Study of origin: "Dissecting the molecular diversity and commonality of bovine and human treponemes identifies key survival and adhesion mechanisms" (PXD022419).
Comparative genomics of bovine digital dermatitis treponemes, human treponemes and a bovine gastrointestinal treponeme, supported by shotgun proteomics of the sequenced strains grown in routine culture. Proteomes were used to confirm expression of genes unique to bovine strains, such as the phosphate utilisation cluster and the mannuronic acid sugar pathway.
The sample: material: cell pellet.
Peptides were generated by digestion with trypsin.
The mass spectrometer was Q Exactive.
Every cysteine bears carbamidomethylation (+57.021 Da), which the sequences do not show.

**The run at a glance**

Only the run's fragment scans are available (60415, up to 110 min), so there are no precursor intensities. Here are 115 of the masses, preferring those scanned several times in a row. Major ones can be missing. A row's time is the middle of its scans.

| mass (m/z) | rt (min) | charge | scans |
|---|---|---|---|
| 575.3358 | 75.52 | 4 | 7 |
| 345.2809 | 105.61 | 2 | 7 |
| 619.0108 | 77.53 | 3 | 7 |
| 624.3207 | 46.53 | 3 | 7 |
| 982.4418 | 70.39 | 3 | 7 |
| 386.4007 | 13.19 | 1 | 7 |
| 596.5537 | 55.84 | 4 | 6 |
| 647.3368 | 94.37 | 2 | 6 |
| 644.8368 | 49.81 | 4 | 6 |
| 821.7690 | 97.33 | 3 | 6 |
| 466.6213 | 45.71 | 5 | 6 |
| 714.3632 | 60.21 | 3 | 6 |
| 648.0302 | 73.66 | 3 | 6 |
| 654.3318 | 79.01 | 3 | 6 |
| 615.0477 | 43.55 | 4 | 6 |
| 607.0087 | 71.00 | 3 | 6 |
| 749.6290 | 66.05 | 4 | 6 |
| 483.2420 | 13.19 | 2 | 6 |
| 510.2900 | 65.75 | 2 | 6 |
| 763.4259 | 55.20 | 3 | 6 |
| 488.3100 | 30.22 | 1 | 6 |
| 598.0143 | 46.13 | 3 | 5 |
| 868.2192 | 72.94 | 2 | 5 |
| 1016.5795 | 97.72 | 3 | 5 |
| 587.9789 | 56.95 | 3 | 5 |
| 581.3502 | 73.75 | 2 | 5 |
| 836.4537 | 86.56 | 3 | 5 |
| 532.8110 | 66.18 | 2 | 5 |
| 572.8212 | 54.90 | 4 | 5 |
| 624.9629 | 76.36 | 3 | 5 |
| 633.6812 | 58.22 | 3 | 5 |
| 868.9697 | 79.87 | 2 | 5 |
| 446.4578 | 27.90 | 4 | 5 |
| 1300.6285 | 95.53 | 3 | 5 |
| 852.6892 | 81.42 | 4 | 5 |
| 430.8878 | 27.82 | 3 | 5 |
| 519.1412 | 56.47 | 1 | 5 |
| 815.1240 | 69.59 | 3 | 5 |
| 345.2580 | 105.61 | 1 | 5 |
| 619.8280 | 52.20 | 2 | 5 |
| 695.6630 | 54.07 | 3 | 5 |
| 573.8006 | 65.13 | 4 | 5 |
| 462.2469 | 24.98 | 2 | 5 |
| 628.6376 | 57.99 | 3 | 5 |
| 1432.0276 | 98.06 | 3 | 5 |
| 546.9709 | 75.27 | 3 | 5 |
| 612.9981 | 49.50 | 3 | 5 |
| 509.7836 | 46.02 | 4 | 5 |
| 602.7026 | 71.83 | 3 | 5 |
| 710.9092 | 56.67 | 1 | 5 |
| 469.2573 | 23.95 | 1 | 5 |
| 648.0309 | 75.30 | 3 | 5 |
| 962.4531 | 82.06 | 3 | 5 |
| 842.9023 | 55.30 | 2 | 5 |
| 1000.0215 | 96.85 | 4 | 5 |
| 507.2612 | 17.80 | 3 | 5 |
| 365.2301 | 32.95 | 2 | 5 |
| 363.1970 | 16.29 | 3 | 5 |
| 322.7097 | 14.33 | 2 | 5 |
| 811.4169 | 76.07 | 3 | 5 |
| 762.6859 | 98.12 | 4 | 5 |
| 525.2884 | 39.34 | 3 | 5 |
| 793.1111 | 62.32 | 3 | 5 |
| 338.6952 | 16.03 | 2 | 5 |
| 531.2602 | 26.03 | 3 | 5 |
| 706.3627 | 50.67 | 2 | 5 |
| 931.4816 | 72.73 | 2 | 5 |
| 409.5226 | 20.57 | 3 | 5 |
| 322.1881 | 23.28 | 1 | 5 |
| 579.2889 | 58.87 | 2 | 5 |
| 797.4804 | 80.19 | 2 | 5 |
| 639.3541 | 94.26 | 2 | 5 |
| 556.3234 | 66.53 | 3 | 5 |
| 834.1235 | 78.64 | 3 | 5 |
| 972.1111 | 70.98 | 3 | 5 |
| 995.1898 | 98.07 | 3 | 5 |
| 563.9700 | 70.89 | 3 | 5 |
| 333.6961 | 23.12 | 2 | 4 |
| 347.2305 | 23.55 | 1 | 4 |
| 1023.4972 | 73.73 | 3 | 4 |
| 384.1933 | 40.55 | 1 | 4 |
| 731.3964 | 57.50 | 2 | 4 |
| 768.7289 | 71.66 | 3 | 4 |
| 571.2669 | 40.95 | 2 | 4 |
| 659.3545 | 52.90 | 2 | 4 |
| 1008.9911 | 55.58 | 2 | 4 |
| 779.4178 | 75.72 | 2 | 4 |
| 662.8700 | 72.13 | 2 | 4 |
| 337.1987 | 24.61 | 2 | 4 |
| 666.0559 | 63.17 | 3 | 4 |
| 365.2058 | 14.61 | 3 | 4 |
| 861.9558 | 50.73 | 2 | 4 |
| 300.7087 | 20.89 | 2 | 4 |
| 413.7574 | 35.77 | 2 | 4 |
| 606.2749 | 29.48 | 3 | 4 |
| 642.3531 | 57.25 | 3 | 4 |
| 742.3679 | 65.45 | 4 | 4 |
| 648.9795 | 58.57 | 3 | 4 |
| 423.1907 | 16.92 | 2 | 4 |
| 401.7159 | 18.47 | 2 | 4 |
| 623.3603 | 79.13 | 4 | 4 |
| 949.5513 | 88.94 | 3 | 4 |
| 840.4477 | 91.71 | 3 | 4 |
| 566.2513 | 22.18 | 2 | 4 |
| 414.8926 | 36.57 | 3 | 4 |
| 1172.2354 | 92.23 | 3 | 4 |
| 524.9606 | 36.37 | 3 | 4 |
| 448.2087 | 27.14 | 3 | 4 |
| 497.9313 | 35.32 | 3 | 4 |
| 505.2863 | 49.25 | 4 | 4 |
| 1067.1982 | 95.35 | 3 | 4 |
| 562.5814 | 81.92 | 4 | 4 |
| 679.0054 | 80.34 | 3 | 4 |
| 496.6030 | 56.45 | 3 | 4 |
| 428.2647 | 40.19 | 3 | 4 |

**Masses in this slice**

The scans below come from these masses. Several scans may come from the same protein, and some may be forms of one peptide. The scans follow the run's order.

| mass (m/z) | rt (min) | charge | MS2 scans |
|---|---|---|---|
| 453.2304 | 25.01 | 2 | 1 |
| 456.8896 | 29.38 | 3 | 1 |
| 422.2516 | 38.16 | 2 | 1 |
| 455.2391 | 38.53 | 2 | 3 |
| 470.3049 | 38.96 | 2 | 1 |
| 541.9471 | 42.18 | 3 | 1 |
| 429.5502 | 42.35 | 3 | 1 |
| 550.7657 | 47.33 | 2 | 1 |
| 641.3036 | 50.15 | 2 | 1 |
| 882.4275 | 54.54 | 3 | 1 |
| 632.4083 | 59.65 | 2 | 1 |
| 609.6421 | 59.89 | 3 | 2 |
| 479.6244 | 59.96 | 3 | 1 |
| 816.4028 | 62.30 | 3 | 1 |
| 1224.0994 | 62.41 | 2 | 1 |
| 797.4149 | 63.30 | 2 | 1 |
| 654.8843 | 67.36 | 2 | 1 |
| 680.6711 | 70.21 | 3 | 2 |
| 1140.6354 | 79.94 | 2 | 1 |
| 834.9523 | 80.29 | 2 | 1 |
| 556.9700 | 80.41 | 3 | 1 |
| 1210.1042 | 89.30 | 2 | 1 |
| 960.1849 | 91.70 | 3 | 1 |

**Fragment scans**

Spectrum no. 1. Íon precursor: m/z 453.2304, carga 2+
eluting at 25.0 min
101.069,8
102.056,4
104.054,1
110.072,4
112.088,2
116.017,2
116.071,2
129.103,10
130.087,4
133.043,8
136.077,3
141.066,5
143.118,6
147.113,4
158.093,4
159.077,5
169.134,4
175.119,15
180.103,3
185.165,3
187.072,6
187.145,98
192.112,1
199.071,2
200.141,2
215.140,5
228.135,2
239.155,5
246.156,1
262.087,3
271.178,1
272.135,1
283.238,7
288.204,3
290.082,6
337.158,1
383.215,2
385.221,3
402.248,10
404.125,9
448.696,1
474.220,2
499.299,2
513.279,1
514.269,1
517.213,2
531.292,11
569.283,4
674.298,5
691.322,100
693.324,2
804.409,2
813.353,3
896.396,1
Peak identities: 175.119: y1 +R, 288.204: y2 +I, 402.248: y3 +N, 531.292: y4 +E, 691.322: y5 +C, 804.409: y6 +I, 215.140: b2 +TI, 158.093: y1-17, 271.178: y2-17, 385.221: y3-17, 513.279: y4-18, 514.269: y4-17, 674.298: y5-17, 337.158: y5-18^2, 187.145: a2, 200.141: int NI-28, 228.135: int NI, 262.087: int CE-28, 290.082: int CE, 404.125: int CEN, 517.213: int ICEN, 102.056: imm(E), 112.088: imm(R-17), 133.043: imm(C(cam))
Likeliest peptide: TICENIR (0.99)
Source protein: Dihydroxyacetone kinase subunit L (dhaL, A0A0B7H270, Treponema phagedenis)

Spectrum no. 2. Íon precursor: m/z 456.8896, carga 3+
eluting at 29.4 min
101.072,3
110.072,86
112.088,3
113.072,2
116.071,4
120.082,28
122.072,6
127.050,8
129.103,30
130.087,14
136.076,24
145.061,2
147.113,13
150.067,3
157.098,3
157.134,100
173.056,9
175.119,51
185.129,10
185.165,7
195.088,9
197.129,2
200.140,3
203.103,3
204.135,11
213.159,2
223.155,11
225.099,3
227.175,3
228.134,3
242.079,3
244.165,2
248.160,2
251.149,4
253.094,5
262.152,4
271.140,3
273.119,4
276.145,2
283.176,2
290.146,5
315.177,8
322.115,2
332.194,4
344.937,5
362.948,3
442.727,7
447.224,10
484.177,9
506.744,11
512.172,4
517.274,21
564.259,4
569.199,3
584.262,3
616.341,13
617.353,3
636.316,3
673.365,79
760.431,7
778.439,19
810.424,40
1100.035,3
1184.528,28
Peak identities: 175.119: y1 +R, 290.146: y2 +D, 517.274: y4 +NL, 616.341: y5 +V, 673.365: y6 +G, 810.424: y7 +H, 506.744: y9^2 +SD, 564.259: y10^2 +D, 1184.528: y11 +G, 185.129: b2 +AI, 273.119: y2-17, 157.134: a2, 129.103: int GV-28, 145.061: int GD-28, 157.098: int GV, 173.056: int GD, 195.088: int HG, 200.140: int NL-28, 225.099: int DH-28, 228.134: int NL, 253.094: int DH, 271.140: int GVN, 110.072: imm(H), 112.088: imm(R-17)
Likeliest peptide: AIGDSDHGVNLDR (0.99)
Source protein: Dihydroxyacetone kinase subunit L (dhaL, A0A0B7H270, Treponema phagedenis)

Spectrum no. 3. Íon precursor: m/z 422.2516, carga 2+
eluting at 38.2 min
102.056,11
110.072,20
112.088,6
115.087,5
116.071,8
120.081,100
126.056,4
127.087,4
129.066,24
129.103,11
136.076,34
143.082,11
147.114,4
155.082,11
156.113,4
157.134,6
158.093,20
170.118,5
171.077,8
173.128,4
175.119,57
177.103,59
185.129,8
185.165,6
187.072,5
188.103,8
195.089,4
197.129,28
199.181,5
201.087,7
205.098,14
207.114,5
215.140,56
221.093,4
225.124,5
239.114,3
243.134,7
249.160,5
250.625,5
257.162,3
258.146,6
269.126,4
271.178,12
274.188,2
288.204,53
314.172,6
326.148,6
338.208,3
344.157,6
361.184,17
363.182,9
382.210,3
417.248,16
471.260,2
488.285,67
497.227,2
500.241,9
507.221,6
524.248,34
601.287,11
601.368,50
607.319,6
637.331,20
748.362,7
Peak identities: 175.119: y1 +R, 288.204: y2 +I, 417.248: y3 +E, 488.285: y4 +A, 601.368: y5 +I, 243.134: b2 +EI, 158.093: y1-17, 271.178: y2-17, 471.260: y4-17, 225.124: b2-18, 338.208: b3-18, 102.056: a1, 215.140: a2, 314.172: int IAE, 112.088: imm(R-17)
Likeliest peptide: EIIAEIR (0.98)
Source protein: Glutamine-dependent NAD(+) synthetase (nadE, A0A0B7GZR1, Treponema phagedenis)
Probably co-isolated: NTPGFFTHGMR (3+), giving 363.182: y3, 500.241: y4, 601.287: y5, 748.362: y6

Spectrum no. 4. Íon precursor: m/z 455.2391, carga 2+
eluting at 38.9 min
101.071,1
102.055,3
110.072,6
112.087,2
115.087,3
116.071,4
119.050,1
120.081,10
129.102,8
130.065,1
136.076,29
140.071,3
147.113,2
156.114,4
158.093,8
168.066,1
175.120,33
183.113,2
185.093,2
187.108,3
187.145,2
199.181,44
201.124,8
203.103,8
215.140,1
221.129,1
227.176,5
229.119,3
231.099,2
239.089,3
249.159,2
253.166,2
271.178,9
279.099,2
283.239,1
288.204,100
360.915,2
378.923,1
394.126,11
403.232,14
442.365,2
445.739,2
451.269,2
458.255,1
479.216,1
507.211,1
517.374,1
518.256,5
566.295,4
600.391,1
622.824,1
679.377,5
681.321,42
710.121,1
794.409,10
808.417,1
Peak identities: 175.120: y1 +R, 451.269: y3 +LY, 566.295: y4 +D, 679.377: y5 +I, 808.417: y6 +E, 231.099: b2 +TE, 158.093: y1-17, 203.103: a2, 102.055: imm(E), 112.087: imm(R-17), 136.076: imm(Y)
Likeliest peptide: TEIDLYR (0.95)
Source protein: Glutamine-dependent NAD(+) synthetase (nadE, A0A0B7GZR1, Treponema phagedenis)
Probably co-isolated: IIYDDIR (2+), giving 227.176: b2, 288.204: y2, 403.232: y3, 518.256: y4, 681.321: y5, 794.409: y6

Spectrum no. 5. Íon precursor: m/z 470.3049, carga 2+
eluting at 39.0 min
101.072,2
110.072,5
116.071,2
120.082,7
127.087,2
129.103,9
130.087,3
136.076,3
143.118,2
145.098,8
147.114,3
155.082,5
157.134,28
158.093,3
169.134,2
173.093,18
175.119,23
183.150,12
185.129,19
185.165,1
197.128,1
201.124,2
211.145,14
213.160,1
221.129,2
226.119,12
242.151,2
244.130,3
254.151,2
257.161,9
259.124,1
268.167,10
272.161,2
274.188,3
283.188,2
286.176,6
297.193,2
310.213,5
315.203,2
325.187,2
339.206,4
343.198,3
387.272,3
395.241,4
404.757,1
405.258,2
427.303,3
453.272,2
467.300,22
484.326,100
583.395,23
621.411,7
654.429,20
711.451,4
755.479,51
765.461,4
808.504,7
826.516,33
Peak identities: 175.119: y1 +R, 274.188: y2 +V, 387.272: y3 +I, 484.326: y4 +P, 583.395: y5 +V, 654.429: y6 +A, 755.479: y7 +T, 826.516: y8 +A, 185.129: b2 +IA, 286.176: b3 +T, 158.093: y1-17, 257.161: y2-17, 467.300: y4-17, 808.504: y8-18, 404.757: y8-18^2, 268.167: b3-18, 339.206: b4-18, 157.134: a2, 145.098: int AT-28, 155.082: int AT-18, 169.134: int VP-28, 173.093: int AT, 183.150: int PI-28, 185.165: int IV-28, 197.128: int VP, 211.145: int PI, 213.160: int IV, 226.119: int ATA-18, 244.130: int ATA, 254.151: int TAV-18, 272.161: int TAV, 310.213: int VPI, 343.198: int ATAV
Likeliest peptide: IATAVPIVR (0.99)
Source protein: Glutamine-dependent NAD(+) synthetase (nadE, A0A0B7GZR1, Treponema phagedenis)

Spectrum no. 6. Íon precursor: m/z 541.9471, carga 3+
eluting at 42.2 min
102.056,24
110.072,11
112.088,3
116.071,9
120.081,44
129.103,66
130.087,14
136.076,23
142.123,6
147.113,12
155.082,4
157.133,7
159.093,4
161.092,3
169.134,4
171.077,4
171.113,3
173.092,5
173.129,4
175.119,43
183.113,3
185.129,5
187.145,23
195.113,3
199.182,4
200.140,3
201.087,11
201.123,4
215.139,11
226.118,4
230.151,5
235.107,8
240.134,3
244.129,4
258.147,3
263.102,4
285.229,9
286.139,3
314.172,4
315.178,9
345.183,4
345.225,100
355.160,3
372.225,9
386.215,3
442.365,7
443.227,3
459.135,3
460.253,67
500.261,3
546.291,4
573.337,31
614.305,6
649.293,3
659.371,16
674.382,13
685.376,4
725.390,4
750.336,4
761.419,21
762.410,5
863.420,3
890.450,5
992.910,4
Peak identities: 175.119: y1 +R, 345.225: y3 +GI, 460.253: y4 +D, 573.337: y5 +I, 674.382: y6 +T, 761.419: y7 +S, 215.139: b2 +IT, 863.420: b7, 443.227: y4-17, 187.145: a2, 171.113: int GI, 230.151: int TK, 235.107: int DF-28, 244.129: int KD, 263.102: int DF, 286.139: int IDG, 102.056: imm(E), 112.088: imm(R-17), 120.081: imm(F)
Likeliest peptide: ITKDFEESTIDGIR (0.99)
Source protein: Uncharacterized protein (TPHV1_10076, A0A0B7GPN0, Treponema phagedenis)

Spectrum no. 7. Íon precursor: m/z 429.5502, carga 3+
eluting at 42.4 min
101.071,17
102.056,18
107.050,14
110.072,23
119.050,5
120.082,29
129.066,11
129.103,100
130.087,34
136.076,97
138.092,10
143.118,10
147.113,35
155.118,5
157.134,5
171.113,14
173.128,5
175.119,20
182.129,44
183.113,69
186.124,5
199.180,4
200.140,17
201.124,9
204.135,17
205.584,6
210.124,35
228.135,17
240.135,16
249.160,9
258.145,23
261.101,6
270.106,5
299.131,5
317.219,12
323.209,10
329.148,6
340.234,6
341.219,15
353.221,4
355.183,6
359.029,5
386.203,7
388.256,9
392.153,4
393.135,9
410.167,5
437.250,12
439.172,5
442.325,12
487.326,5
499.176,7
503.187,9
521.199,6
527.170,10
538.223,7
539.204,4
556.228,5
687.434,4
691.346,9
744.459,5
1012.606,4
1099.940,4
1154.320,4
Peak identities: 147.113: y1 +K, 138.092: y2^2 +Q, 341.219: b3 +LLN, 129.103: y1-18, 130.087: y1-17, 258.145: y2-17, 323.209: b3-18, 437.250: b5-18, 199.180: a2, 101.071: imm(Q), 110.072: imm(H)
Likeliest peptide: LLNGGSHM(ox)WQK (0.55) / anything else (0.45)
Source protein: Apolipoprotein N-acyltransferase (lnt, A0A1H9AGX3, Treponema bryantii), if the peptide is right

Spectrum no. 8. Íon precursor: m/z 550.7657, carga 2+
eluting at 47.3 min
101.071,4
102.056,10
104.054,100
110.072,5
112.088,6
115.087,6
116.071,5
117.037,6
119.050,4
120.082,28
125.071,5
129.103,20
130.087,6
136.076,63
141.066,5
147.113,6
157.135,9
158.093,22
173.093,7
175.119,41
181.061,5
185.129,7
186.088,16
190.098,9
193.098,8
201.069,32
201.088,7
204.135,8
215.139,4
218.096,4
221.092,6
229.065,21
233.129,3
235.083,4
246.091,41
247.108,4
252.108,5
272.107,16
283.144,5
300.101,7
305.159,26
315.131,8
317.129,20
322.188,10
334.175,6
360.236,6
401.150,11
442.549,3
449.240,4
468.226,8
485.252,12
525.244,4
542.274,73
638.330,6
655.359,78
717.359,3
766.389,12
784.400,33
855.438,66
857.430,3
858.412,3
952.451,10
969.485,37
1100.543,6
Peak identities: 175.119: y1 +R, 322.188: y2 +F, 485.252: y3 +Y, 542.274: y4 +G, 655.359: y5 +L, 784.400: y6 +E, 855.438: y7 +A, 969.485: y8 +N, 246.091: b2 +MN, 317.129: b3 +A, 158.093: y1-17, 305.159: y2-17, 468.226: y3-17, 525.244: y4-17, 638.330: y5-17, 766.389: y6-18, 952.451: y8-17, 229.065: b2-17, 300.101: b3-17, 218.096: a2, 173.093: int AE-28, 186.088: int NA, 193.098: int GY-28, 201.088: int AE, 221.092: int GY, 315.131: int NAE, 334.175: int LGY, 102.056: imm(E), 104.054: imm(M), 112.088: imm(R-17), 120.082: imm(F), 136.076: imm(Y)
Likeliest peptide: MNAELGYFR (0.99)
Source protein: Glutamine-dependent NAD(+) synthetase (nadE, A0A0B7GZR1, Treponema phagedenis)

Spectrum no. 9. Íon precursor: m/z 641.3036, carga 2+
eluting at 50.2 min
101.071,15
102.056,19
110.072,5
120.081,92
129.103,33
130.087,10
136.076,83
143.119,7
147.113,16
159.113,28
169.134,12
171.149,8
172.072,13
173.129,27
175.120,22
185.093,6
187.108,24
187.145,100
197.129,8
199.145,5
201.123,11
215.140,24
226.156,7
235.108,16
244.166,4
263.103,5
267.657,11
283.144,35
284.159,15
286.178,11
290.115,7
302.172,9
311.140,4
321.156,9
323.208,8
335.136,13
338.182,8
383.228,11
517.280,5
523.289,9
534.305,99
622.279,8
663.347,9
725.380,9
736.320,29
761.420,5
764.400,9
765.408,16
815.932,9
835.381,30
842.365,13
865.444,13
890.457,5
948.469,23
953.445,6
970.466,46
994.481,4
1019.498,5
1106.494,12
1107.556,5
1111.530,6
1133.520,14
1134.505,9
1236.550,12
Peak identities: 175.120: y1 +R, 761.420: y7, 890.457: y8 +E, 1019.498: y9 +E, 263.103: b2 +DF, 235.108: a2, 102.056: imm(E), 120.081: imm(F)
Likeliest peptide: DFEESTIDGIR (0.90)
Source protein: Uncharacterized protein (TPHV1_10076, A0A0B7GPN0, Treponema phagedenis)
Probably co-isolated: TLSVVVDNTPPKAEIETTEPVYR (4+), giving 215.140: b2, 302.172: b3, 338.182: y2, 534.305: y4, 663.347: y5, 865.444: y7, 994.481: y8

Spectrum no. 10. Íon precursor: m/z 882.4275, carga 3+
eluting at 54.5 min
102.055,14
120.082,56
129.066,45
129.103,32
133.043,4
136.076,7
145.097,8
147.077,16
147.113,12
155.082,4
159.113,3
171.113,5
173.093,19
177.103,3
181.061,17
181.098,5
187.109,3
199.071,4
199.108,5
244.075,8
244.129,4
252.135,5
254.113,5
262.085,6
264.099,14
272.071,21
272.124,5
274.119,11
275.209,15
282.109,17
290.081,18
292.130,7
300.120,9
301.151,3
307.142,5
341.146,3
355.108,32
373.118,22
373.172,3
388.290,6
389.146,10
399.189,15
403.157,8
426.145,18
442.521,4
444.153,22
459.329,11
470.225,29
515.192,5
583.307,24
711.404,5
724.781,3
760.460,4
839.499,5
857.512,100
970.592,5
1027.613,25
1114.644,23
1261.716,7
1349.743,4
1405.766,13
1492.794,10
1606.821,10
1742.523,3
Peak identities: none made
Likeliest peptide: no confident match
Several fragments fit a peptide of similar m/z: ECTAADGFSVNSGSFSGLPTAEAIKK (3+), giving 147.113: y1, 275.209: y2, 290.081: b2, 388.290: y3, 459.329: y4, 760.460: y7, 857.512: y8, 970.592: y9, 1027.613: y10, 1114.644: y11, 1261.716: y12, 1405.766: y14, 1492.794: y15

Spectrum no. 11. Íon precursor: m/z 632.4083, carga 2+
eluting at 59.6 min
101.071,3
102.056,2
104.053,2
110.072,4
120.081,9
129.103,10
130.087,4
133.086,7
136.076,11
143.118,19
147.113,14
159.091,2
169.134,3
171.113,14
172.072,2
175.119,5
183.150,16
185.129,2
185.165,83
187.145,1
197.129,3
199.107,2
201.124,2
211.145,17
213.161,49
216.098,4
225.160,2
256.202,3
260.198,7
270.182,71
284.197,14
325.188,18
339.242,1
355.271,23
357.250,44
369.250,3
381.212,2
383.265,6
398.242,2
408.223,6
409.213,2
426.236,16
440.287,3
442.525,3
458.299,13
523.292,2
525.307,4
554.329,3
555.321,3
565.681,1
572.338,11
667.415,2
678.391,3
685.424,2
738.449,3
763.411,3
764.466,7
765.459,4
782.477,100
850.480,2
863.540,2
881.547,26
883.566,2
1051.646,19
Peak identities: 147.113: y1 +K, 260.198: y2 +L, 357.250: y3 +P, 458.299: y4 +T, 572.338: y5 +N, 685.424: y6 +L, 782.477: y7 +P, 881.547: y8 +V, 1051.646: y10 +GI, 213.161: b2 +VL, 270.182: b3 +G, 383.265: b4 +I, 129.103: y1-18, 130.087: y1-17, 339.242: y3-18, 440.287: y4-18, 554.329: y5-18, 667.415: y6-18, 764.466: y7-18, 863.540: y8-18, 185.165: a2, 355.271: a4, 143.118: int LG-28, 169.134: int VP-28, 171.113: int LG, 183.150: int PL-28, 197.129: int VP, 199.107: int TP, 211.145: int PL, 216.098: int NT, 284.197: int LGI, 325.188: int PLN, 426.236: int PLNT, 523.292: int PLNTP
Likeliest peptide: VLGIVPLNTPLK (0.99)
Source protein: Glutamine-dependent NAD(+) synthetase (nadE, A0A0B7GZR1, Treponema phagedenis)

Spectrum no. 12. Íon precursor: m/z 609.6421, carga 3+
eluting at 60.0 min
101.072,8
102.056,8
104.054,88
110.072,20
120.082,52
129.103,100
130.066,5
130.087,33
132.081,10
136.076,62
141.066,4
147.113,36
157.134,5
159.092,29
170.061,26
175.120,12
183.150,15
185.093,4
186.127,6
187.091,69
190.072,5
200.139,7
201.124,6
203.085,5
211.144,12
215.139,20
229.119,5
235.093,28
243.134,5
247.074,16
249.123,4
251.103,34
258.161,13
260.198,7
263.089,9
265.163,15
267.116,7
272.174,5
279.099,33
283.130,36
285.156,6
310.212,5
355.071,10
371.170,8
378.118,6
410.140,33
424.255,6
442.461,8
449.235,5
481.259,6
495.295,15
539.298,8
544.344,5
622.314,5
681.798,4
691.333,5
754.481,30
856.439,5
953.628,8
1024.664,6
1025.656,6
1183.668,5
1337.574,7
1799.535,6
Peak identities: 147.113: y1 +K, 260.198: y2 +I, 544.344: y5 +VNA, 754.481: y7 +PI, 953.628: y9 +AK, 1024.664: y10 +A, 263.089: b2 +MM, 378.118: b3 +D, 129.103: y1-18, 130.087: y1-17, 235.093: a2, 285.156: int VNA, 310.212: int PIV, 410.140: int MDY, 424.255: int PIVN, 495.295: int PIVNA, 104.054: imm(M), 136.076: imm(Y)
Likeliest peptide: MMDYMMAAKPIVNAIK (0.99)
Source protein: Uncharacterized protein (TPHV1_10076, A0A0B7GPN0, Treponema phagedenis)

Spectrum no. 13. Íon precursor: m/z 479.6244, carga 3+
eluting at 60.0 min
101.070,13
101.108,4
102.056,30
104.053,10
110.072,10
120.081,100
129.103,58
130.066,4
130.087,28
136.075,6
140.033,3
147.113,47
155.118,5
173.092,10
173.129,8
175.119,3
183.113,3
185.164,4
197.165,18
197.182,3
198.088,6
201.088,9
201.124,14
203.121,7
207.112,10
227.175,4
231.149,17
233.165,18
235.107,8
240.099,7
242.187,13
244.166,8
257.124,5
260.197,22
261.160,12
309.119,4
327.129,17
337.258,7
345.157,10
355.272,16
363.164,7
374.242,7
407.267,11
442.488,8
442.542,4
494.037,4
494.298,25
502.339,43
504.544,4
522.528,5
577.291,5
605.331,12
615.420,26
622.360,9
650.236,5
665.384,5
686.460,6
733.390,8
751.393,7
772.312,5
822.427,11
Peak identities: 147.113: y1 +K, 260.197: y2 +I, 407.267: y3 +F, 494.298: y4 +S, 622.360: y5 +Q, 751.393: y6 +E, 822.427: y7 +A, 242.187: b2 +KL, 355.272: b3 +L, 502.339: b4 +F, 615.420: b5 +L, 686.460: b6 +A, 129.103: y1-18, 130.087: y1-17, 605.331: y5-17, 733.390: y6-18, 337.258: b3-18, 101.108: a1, 173.092: int AE-28, 201.088: int AE, 207.112: int SF-28, 227.175: int LL, 233.165: int LF-28, 235.107: int SF, 261.160: int LF, 345.157: int QSF-18, 363.164: int QSF, 374.242: int LLF, 101.070: imm(Q), 102.056: imm(E), 120.081: imm(F)
Likeliest peptide: KLLFLAEQSFIK (0.99)
Source protein: Glutamine-dependent NAD(+) synthetase (nadE, A0A0B7GZR1, Treponema phagedenis)

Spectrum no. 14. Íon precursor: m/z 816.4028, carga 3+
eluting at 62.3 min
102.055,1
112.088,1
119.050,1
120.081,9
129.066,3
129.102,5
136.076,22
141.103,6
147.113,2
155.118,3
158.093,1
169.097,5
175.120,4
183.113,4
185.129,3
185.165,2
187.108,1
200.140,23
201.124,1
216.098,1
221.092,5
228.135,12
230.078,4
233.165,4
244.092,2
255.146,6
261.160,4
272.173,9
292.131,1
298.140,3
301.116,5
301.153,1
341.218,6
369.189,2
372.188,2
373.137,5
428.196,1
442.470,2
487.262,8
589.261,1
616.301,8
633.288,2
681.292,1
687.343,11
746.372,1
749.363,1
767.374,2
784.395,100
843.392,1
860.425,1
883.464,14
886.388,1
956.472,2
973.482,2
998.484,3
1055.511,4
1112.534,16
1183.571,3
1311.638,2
Peak identities: 175.120: y1 +R, 272.173: y2 +P, 487.262: y4 +TN, 616.301: y5 +E, 687.343: y6 +A, 784.395: y7 +P, 883.464: y8 +V, 998.484: y9 +D, 1055.511: y10 +G, 1112.534: y11 +G, 1183.571: y12 +A, 1311.638: y14 +GA, 228.135: b2 +NI, 341.218: b3 +L, 860.425: b7, 158.093: y1-17, 255.146: y2-17, 369.189: y3-17, 767.374: y7-17, 843.392: b7-17, 956.472: b8-17, 200.140: a2, 129.066: int GA, 141.103: int PA-28, 169.097: int PA, 216.098: int TN, 221.092: int YG, 230.078: int GGD, 233.165: int LF-28, 244.092: int NE, 261.160: int LF, 292.131: int YGA, 298.140: int PAE, 301.116: int AGGD, 373.137: int NEE, 102.055: imm(E), 112.088: imm(R-17), 120.081: imm(F), 136.076: imm(Y)
Likeliest peptide: NILFNEELYGAAGGDVPAETNPR (0.99)
Source protein: Na+/H+ antiporter NhaC family protein (FUT82_03655, A0A0B7GWK6, Treponema phagedenis)

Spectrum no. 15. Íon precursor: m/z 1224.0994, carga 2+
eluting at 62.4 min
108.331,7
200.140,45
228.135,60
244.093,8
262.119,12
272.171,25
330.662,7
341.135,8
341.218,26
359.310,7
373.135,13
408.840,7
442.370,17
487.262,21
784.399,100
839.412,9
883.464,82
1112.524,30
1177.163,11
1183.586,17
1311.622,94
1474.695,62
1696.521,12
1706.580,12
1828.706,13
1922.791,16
Same neutral mass as scan 14, in a different charge state and at about the same time. Recurring here: that scan's b3, y2, y4, y7, y8, y11, y12 and y14.
Peak identities: 272.171: y2 +PR, 487.262: y4 +TN, 784.399: y7 +PAE, 883.464: y8 +V, 1112.524: y11 +GGD, 1183.586: y12 +A, 1311.622: y14 +GA, 1474.695: y15 +Y, 228.135: b2 +NI, 341.218: b3 +L, 200.140: a2, 244.093: int NE, 262.119: int FN, 373.135: int NEE
Likeliest peptide: NILFNEELYGAAGGDVPAETNPR (0.90)
Source protein: Na+/H+ antiporter NhaC family protein (FUT82_03655, A0A0B7GWK6, Treponema phagedenis)

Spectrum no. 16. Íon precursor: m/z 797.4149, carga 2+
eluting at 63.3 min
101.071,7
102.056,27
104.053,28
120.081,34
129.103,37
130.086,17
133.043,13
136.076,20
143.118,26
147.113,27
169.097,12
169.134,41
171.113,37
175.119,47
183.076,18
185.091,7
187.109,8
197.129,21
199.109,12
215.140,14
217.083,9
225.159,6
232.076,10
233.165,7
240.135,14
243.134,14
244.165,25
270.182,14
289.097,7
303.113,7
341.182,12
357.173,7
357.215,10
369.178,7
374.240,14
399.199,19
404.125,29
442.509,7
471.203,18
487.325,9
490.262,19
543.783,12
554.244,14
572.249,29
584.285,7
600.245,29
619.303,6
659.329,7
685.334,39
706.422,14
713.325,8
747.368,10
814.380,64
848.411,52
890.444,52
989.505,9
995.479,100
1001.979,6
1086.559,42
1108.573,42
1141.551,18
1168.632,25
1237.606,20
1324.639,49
Peak identities: 175.119: y1 +R, 490.262: y4 +SID, 619.303: y5 +E, 747.368: y6 +Q, 848.411: y7 +T, 995.479: y8 +F, 1108.573: y9 +I, 1237.606: y10 +E, 1324.639: y11 +S, 171.113: b2 +GL, 270.182: b3 +V, 357.215: b4 +S, 1086.559: b10-18, 143.118: a2, 101.071: imm(Q), 102.056: imm(E), 120.081: imm(F)
Likeliest peptide: GLVSEIFTQESIDR (0.99)
Source protein: Amidophosphoribosyltransferase (purF, A0A0B7GYQ4, Treponema phagedenis)
Probably co-isolated: TPAACAIELEMDPVCQDIQVK (3+), giving 147.113: y1, 199.109: b2, 341.182: b4, 374.240: y3, 487.325: y4, 572.249: b6, 685.334: b7, 814.380: b8, 890.444: y7, 989.505: y8

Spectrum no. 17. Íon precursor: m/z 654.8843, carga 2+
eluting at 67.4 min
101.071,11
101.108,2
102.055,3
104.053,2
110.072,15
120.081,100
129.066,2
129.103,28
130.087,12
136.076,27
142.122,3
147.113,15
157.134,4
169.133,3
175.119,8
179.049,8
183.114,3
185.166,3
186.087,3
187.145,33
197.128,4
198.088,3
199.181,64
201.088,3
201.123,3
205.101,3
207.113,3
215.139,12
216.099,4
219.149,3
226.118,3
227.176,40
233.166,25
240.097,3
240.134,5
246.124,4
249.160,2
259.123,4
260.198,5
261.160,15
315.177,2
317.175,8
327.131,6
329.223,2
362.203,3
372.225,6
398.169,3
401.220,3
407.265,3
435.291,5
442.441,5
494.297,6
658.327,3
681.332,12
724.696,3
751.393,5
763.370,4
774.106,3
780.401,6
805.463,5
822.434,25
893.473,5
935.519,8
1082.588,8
Against scan 13, the neutral mass is about 128.10 Da lighter. The peaks in common include scan 13's y1, y2, y3, y4, y6 and y7. Shifted by that mass: that scan's b3 to 227.176 (b2 here).
Peak identities: 147.113: y1 +K, 260.198: y2 +I, 407.265: y3 +F, 494.297: y4 +S, 751.393: y6 +EQ, 822.434: y7 +A, 935.519: y8 +L, 1082.588: y9 +F, 227.176: b2 +LL, 129.103: y1-18, 130.087: y1-17, 199.181: a2, 198.088: int QS-18, 201.088: int AE, 216.099: int QS, 233.166: int LF-28, 261.160: int LF, 101.071: imm(Q), 101.108: imm(K), 102.055: imm(E), 120.081: imm(F)
Likeliest peptide: LLFLAEQSFIK (0.99)
Source protein: Glutamine-dependent NAD(+) synthetase (nadE, A0A0B7GZR1, Treponema phagedenis)

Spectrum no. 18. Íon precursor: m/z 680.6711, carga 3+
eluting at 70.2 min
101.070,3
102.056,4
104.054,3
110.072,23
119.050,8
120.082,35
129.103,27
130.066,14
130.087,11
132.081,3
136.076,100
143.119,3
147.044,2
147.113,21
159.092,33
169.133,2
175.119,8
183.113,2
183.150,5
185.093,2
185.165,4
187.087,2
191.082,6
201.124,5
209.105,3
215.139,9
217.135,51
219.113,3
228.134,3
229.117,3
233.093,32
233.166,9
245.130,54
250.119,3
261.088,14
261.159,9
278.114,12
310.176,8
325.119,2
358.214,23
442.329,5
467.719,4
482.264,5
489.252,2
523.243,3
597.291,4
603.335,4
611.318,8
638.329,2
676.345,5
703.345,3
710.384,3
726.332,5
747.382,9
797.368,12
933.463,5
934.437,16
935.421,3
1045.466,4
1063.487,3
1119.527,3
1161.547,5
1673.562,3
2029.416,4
Peak identities: 147.113: y1 +K, 310.176: y2 +Y, 482.264: y4 +TA, 597.291: y5 +D, 726.332: y6 +E, 797.368: y7 +A, 934.437: y8 +H, 467.719: y8^2, 1161.547: y10 +VQ, 703.345: y12^2 +ML, 278.114: b2 +YN, 129.103: y1-18, 130.087: y1-17, 1045.466: y9-17, 261.088: b2-17, 250.119: a2, 209.105: int HA, 217.135: int PF-28, 228.134: int VQ, 233.166: int FI-28, 245.130: int PF, 261.159: int FI, 358.214: int PFI, 489.252: int PFIM, 101.070: imm(Q), 102.056: imm(E), 104.054: imm(M), 110.072: imm(H), 120.082: imm(F), 136.076: imm(Y)
Likeliest peptide: YNPFIMLVQHAEDTAYK (0.99)
Source protein: Uncharacterized protein (TPHV1_10076, A0A0B7GPN0, Treponema phagedenis)

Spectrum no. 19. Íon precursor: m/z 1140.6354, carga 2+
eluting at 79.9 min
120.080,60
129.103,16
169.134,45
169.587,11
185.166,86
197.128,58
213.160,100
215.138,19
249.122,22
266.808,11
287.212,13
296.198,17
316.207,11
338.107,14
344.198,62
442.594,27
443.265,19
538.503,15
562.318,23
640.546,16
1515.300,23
Peak identities: none made
Likeliest peptide: unassigned

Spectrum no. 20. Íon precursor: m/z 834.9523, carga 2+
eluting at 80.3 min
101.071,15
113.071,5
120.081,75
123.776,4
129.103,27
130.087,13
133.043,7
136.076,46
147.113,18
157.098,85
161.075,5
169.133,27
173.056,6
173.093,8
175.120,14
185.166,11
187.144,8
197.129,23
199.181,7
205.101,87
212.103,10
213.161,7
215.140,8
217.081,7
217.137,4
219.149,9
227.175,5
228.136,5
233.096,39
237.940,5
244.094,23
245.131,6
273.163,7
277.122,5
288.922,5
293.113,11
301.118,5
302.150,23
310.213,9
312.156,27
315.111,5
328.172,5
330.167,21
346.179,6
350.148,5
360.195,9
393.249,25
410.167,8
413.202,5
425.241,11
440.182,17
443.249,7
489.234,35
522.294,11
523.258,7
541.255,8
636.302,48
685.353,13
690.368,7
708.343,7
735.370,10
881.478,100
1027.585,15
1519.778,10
Peak identities: 147.113: y1 +K, 393.249: y3 +FV, 522.294: y4 +E, 685.353: y5 +Y, 881.478: y7 +PV, 233.096: b2 +TM, 346.179: b3 +L, 129.103: y1-18, 130.087: y1-17, 328.172: b3-18, 205.101: a2, 310.213: int IPV, 312.156: int LDT-18, 330.167: int LDT, 440.182: int YEF, 443.249: int LDTL, 489.234: int PVYE, 636.302: int PVYEF, 735.370: int PVYEFV, 120.081: imm(F), 136.076: imm(Y)
Likeliest peptide: TMLDTLIPVYEFVK (0.99)
Source protein: Dihydroxyacetone kinase subunit L (dhaL, A0A0B7H270, Treponema phagedenis)

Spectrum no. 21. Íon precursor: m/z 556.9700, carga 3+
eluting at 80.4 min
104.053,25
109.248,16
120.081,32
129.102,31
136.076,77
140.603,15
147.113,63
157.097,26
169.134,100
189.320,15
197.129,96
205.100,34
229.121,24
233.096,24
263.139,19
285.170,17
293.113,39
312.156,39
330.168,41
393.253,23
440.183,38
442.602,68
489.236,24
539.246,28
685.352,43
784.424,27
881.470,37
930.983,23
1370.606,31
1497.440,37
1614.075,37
The same neutral mass as scan 20, in a different charge state and at about the same time. Recurring here: that scan's b2, y1, y3, y5 and y7.
Peak identities: 147.113: y1 +K, 393.253: y3 +FV, 197.129: y3^2, 685.352: y5 +YE, 784.424: y6 +V, 881.470: y7 +P, 233.096: b2 +TM, 129.102: y1-18, 205.100: a2, 263.139: int VY, 293.113: int YE, 312.156: int LDT-18, 330.168: int LDT, 440.183: int YEF, 489.236: int PVYE, 104.053: imm(M), 120.081: imm(F), 136.076: imm(Y)
Likeliest peptide: TMLDTLIPVYEFVK (0.90)
Source protein: Dihydroxyacetone kinase subunit L (dhaL, A0A0B7H270, Treponema phagedenis)

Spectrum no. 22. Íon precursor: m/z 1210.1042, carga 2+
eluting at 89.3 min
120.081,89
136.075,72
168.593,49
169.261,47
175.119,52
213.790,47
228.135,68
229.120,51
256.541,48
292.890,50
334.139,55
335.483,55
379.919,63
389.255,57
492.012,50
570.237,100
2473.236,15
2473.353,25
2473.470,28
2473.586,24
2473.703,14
Peak identities: none made
Likeliest peptide: unidentified

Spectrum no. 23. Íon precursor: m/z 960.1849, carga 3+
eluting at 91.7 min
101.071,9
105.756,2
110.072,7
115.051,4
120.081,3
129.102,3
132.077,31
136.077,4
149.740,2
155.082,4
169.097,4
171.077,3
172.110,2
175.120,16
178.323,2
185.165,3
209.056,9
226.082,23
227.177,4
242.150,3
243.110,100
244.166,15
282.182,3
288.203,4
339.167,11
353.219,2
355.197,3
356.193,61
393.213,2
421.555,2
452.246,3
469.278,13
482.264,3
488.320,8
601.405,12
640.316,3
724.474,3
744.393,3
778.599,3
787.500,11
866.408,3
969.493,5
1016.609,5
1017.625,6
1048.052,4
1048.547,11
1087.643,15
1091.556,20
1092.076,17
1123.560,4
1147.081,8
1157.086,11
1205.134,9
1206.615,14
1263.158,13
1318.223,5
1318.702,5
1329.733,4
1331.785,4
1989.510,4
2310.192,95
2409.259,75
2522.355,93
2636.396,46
Peak identities: none made
Likeliest peptide: none found

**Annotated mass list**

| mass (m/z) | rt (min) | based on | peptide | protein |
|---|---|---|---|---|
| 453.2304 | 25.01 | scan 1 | TICENIR | dhaL |
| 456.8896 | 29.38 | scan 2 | AIGDSDHGVNLDR | dhaL |
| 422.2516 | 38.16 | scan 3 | EIIAEIR | nadE |
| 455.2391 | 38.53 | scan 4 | TEIDLYR | nadE |
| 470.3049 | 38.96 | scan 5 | IATAVPIVR | nadE |
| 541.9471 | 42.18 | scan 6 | ITKDFEESTIDGIR | Uncharacterized protein (A0A0B7GPN0) |
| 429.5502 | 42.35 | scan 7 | LLNGGSHM(ox)WQK (uncertain) | lnt, if the peptide is right |
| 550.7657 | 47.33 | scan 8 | MNAELGYFR | nadE |
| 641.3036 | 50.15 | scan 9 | DFEESTIDGIR | Uncharacterized protein (A0A0B7GPN0) |
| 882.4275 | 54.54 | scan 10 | no label | - |
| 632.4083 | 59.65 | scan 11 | VLGIVPLNTPLK | nadE |
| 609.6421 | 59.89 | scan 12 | MMDYMMAAKPIVNAIK | Uncharacterized protein (A0A0B7GPN0) |
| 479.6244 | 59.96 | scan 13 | KLLFLAEQSFIK | nadE |
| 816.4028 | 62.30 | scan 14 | NILFNEELYGAAGGDVPAETNPR | Na+/H+ antiporter NhaC family protein (A0A0B7GWK6) |
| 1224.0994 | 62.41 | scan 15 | NILFNEELYGAAGGDVPAETNPR | Na+/H+ antiporter NhaC family protein (A0A0B7GWK6) |
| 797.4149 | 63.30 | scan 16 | GLVSEIFTQESIDR | purF |
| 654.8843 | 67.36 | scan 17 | LLFLAEQSFIK | nadE |
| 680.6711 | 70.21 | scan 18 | YNPFIMLVQHAEDTAYK | Uncharacterized protein (A0A0B7GPN0) |
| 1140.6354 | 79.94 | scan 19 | no label | - |
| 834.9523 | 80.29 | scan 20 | TMLDTLIPVYEFVK | dhaL |
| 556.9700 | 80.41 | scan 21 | TMLDTLIPVYEFVK | dhaL |
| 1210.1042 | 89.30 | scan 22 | no label | - |
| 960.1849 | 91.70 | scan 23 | no label | - |

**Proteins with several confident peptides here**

- Scans 1, 2, 20 and 21: 3 peptides of Dihydroxyacetone kinase subunit L (dhaL, A0A0B7H270, Treponema phagedenis). These scans cover residues 27-39, 124-137 and 198-204 of its 204 residues.
- Scans 3, 4, 5, 8, 11, 13 and 17: 7 peptides of Glutamine-dependent NAD(+) synthetase (nadE, A0A0B7GZR1, Treponema phagedenis). These scans cover residues 1-18, 28-34, 111-122, 187-193 and 566-577 of its 646 residues.
- Scans 6, 9, 12 and 18: 4 peptides of Uncharacterized protein (TPHV1_10076, A0A0B7GPN0, Treponema phagedenis). These scans cover residues 52-65, 152-168 and 327-342 of its 413 residues.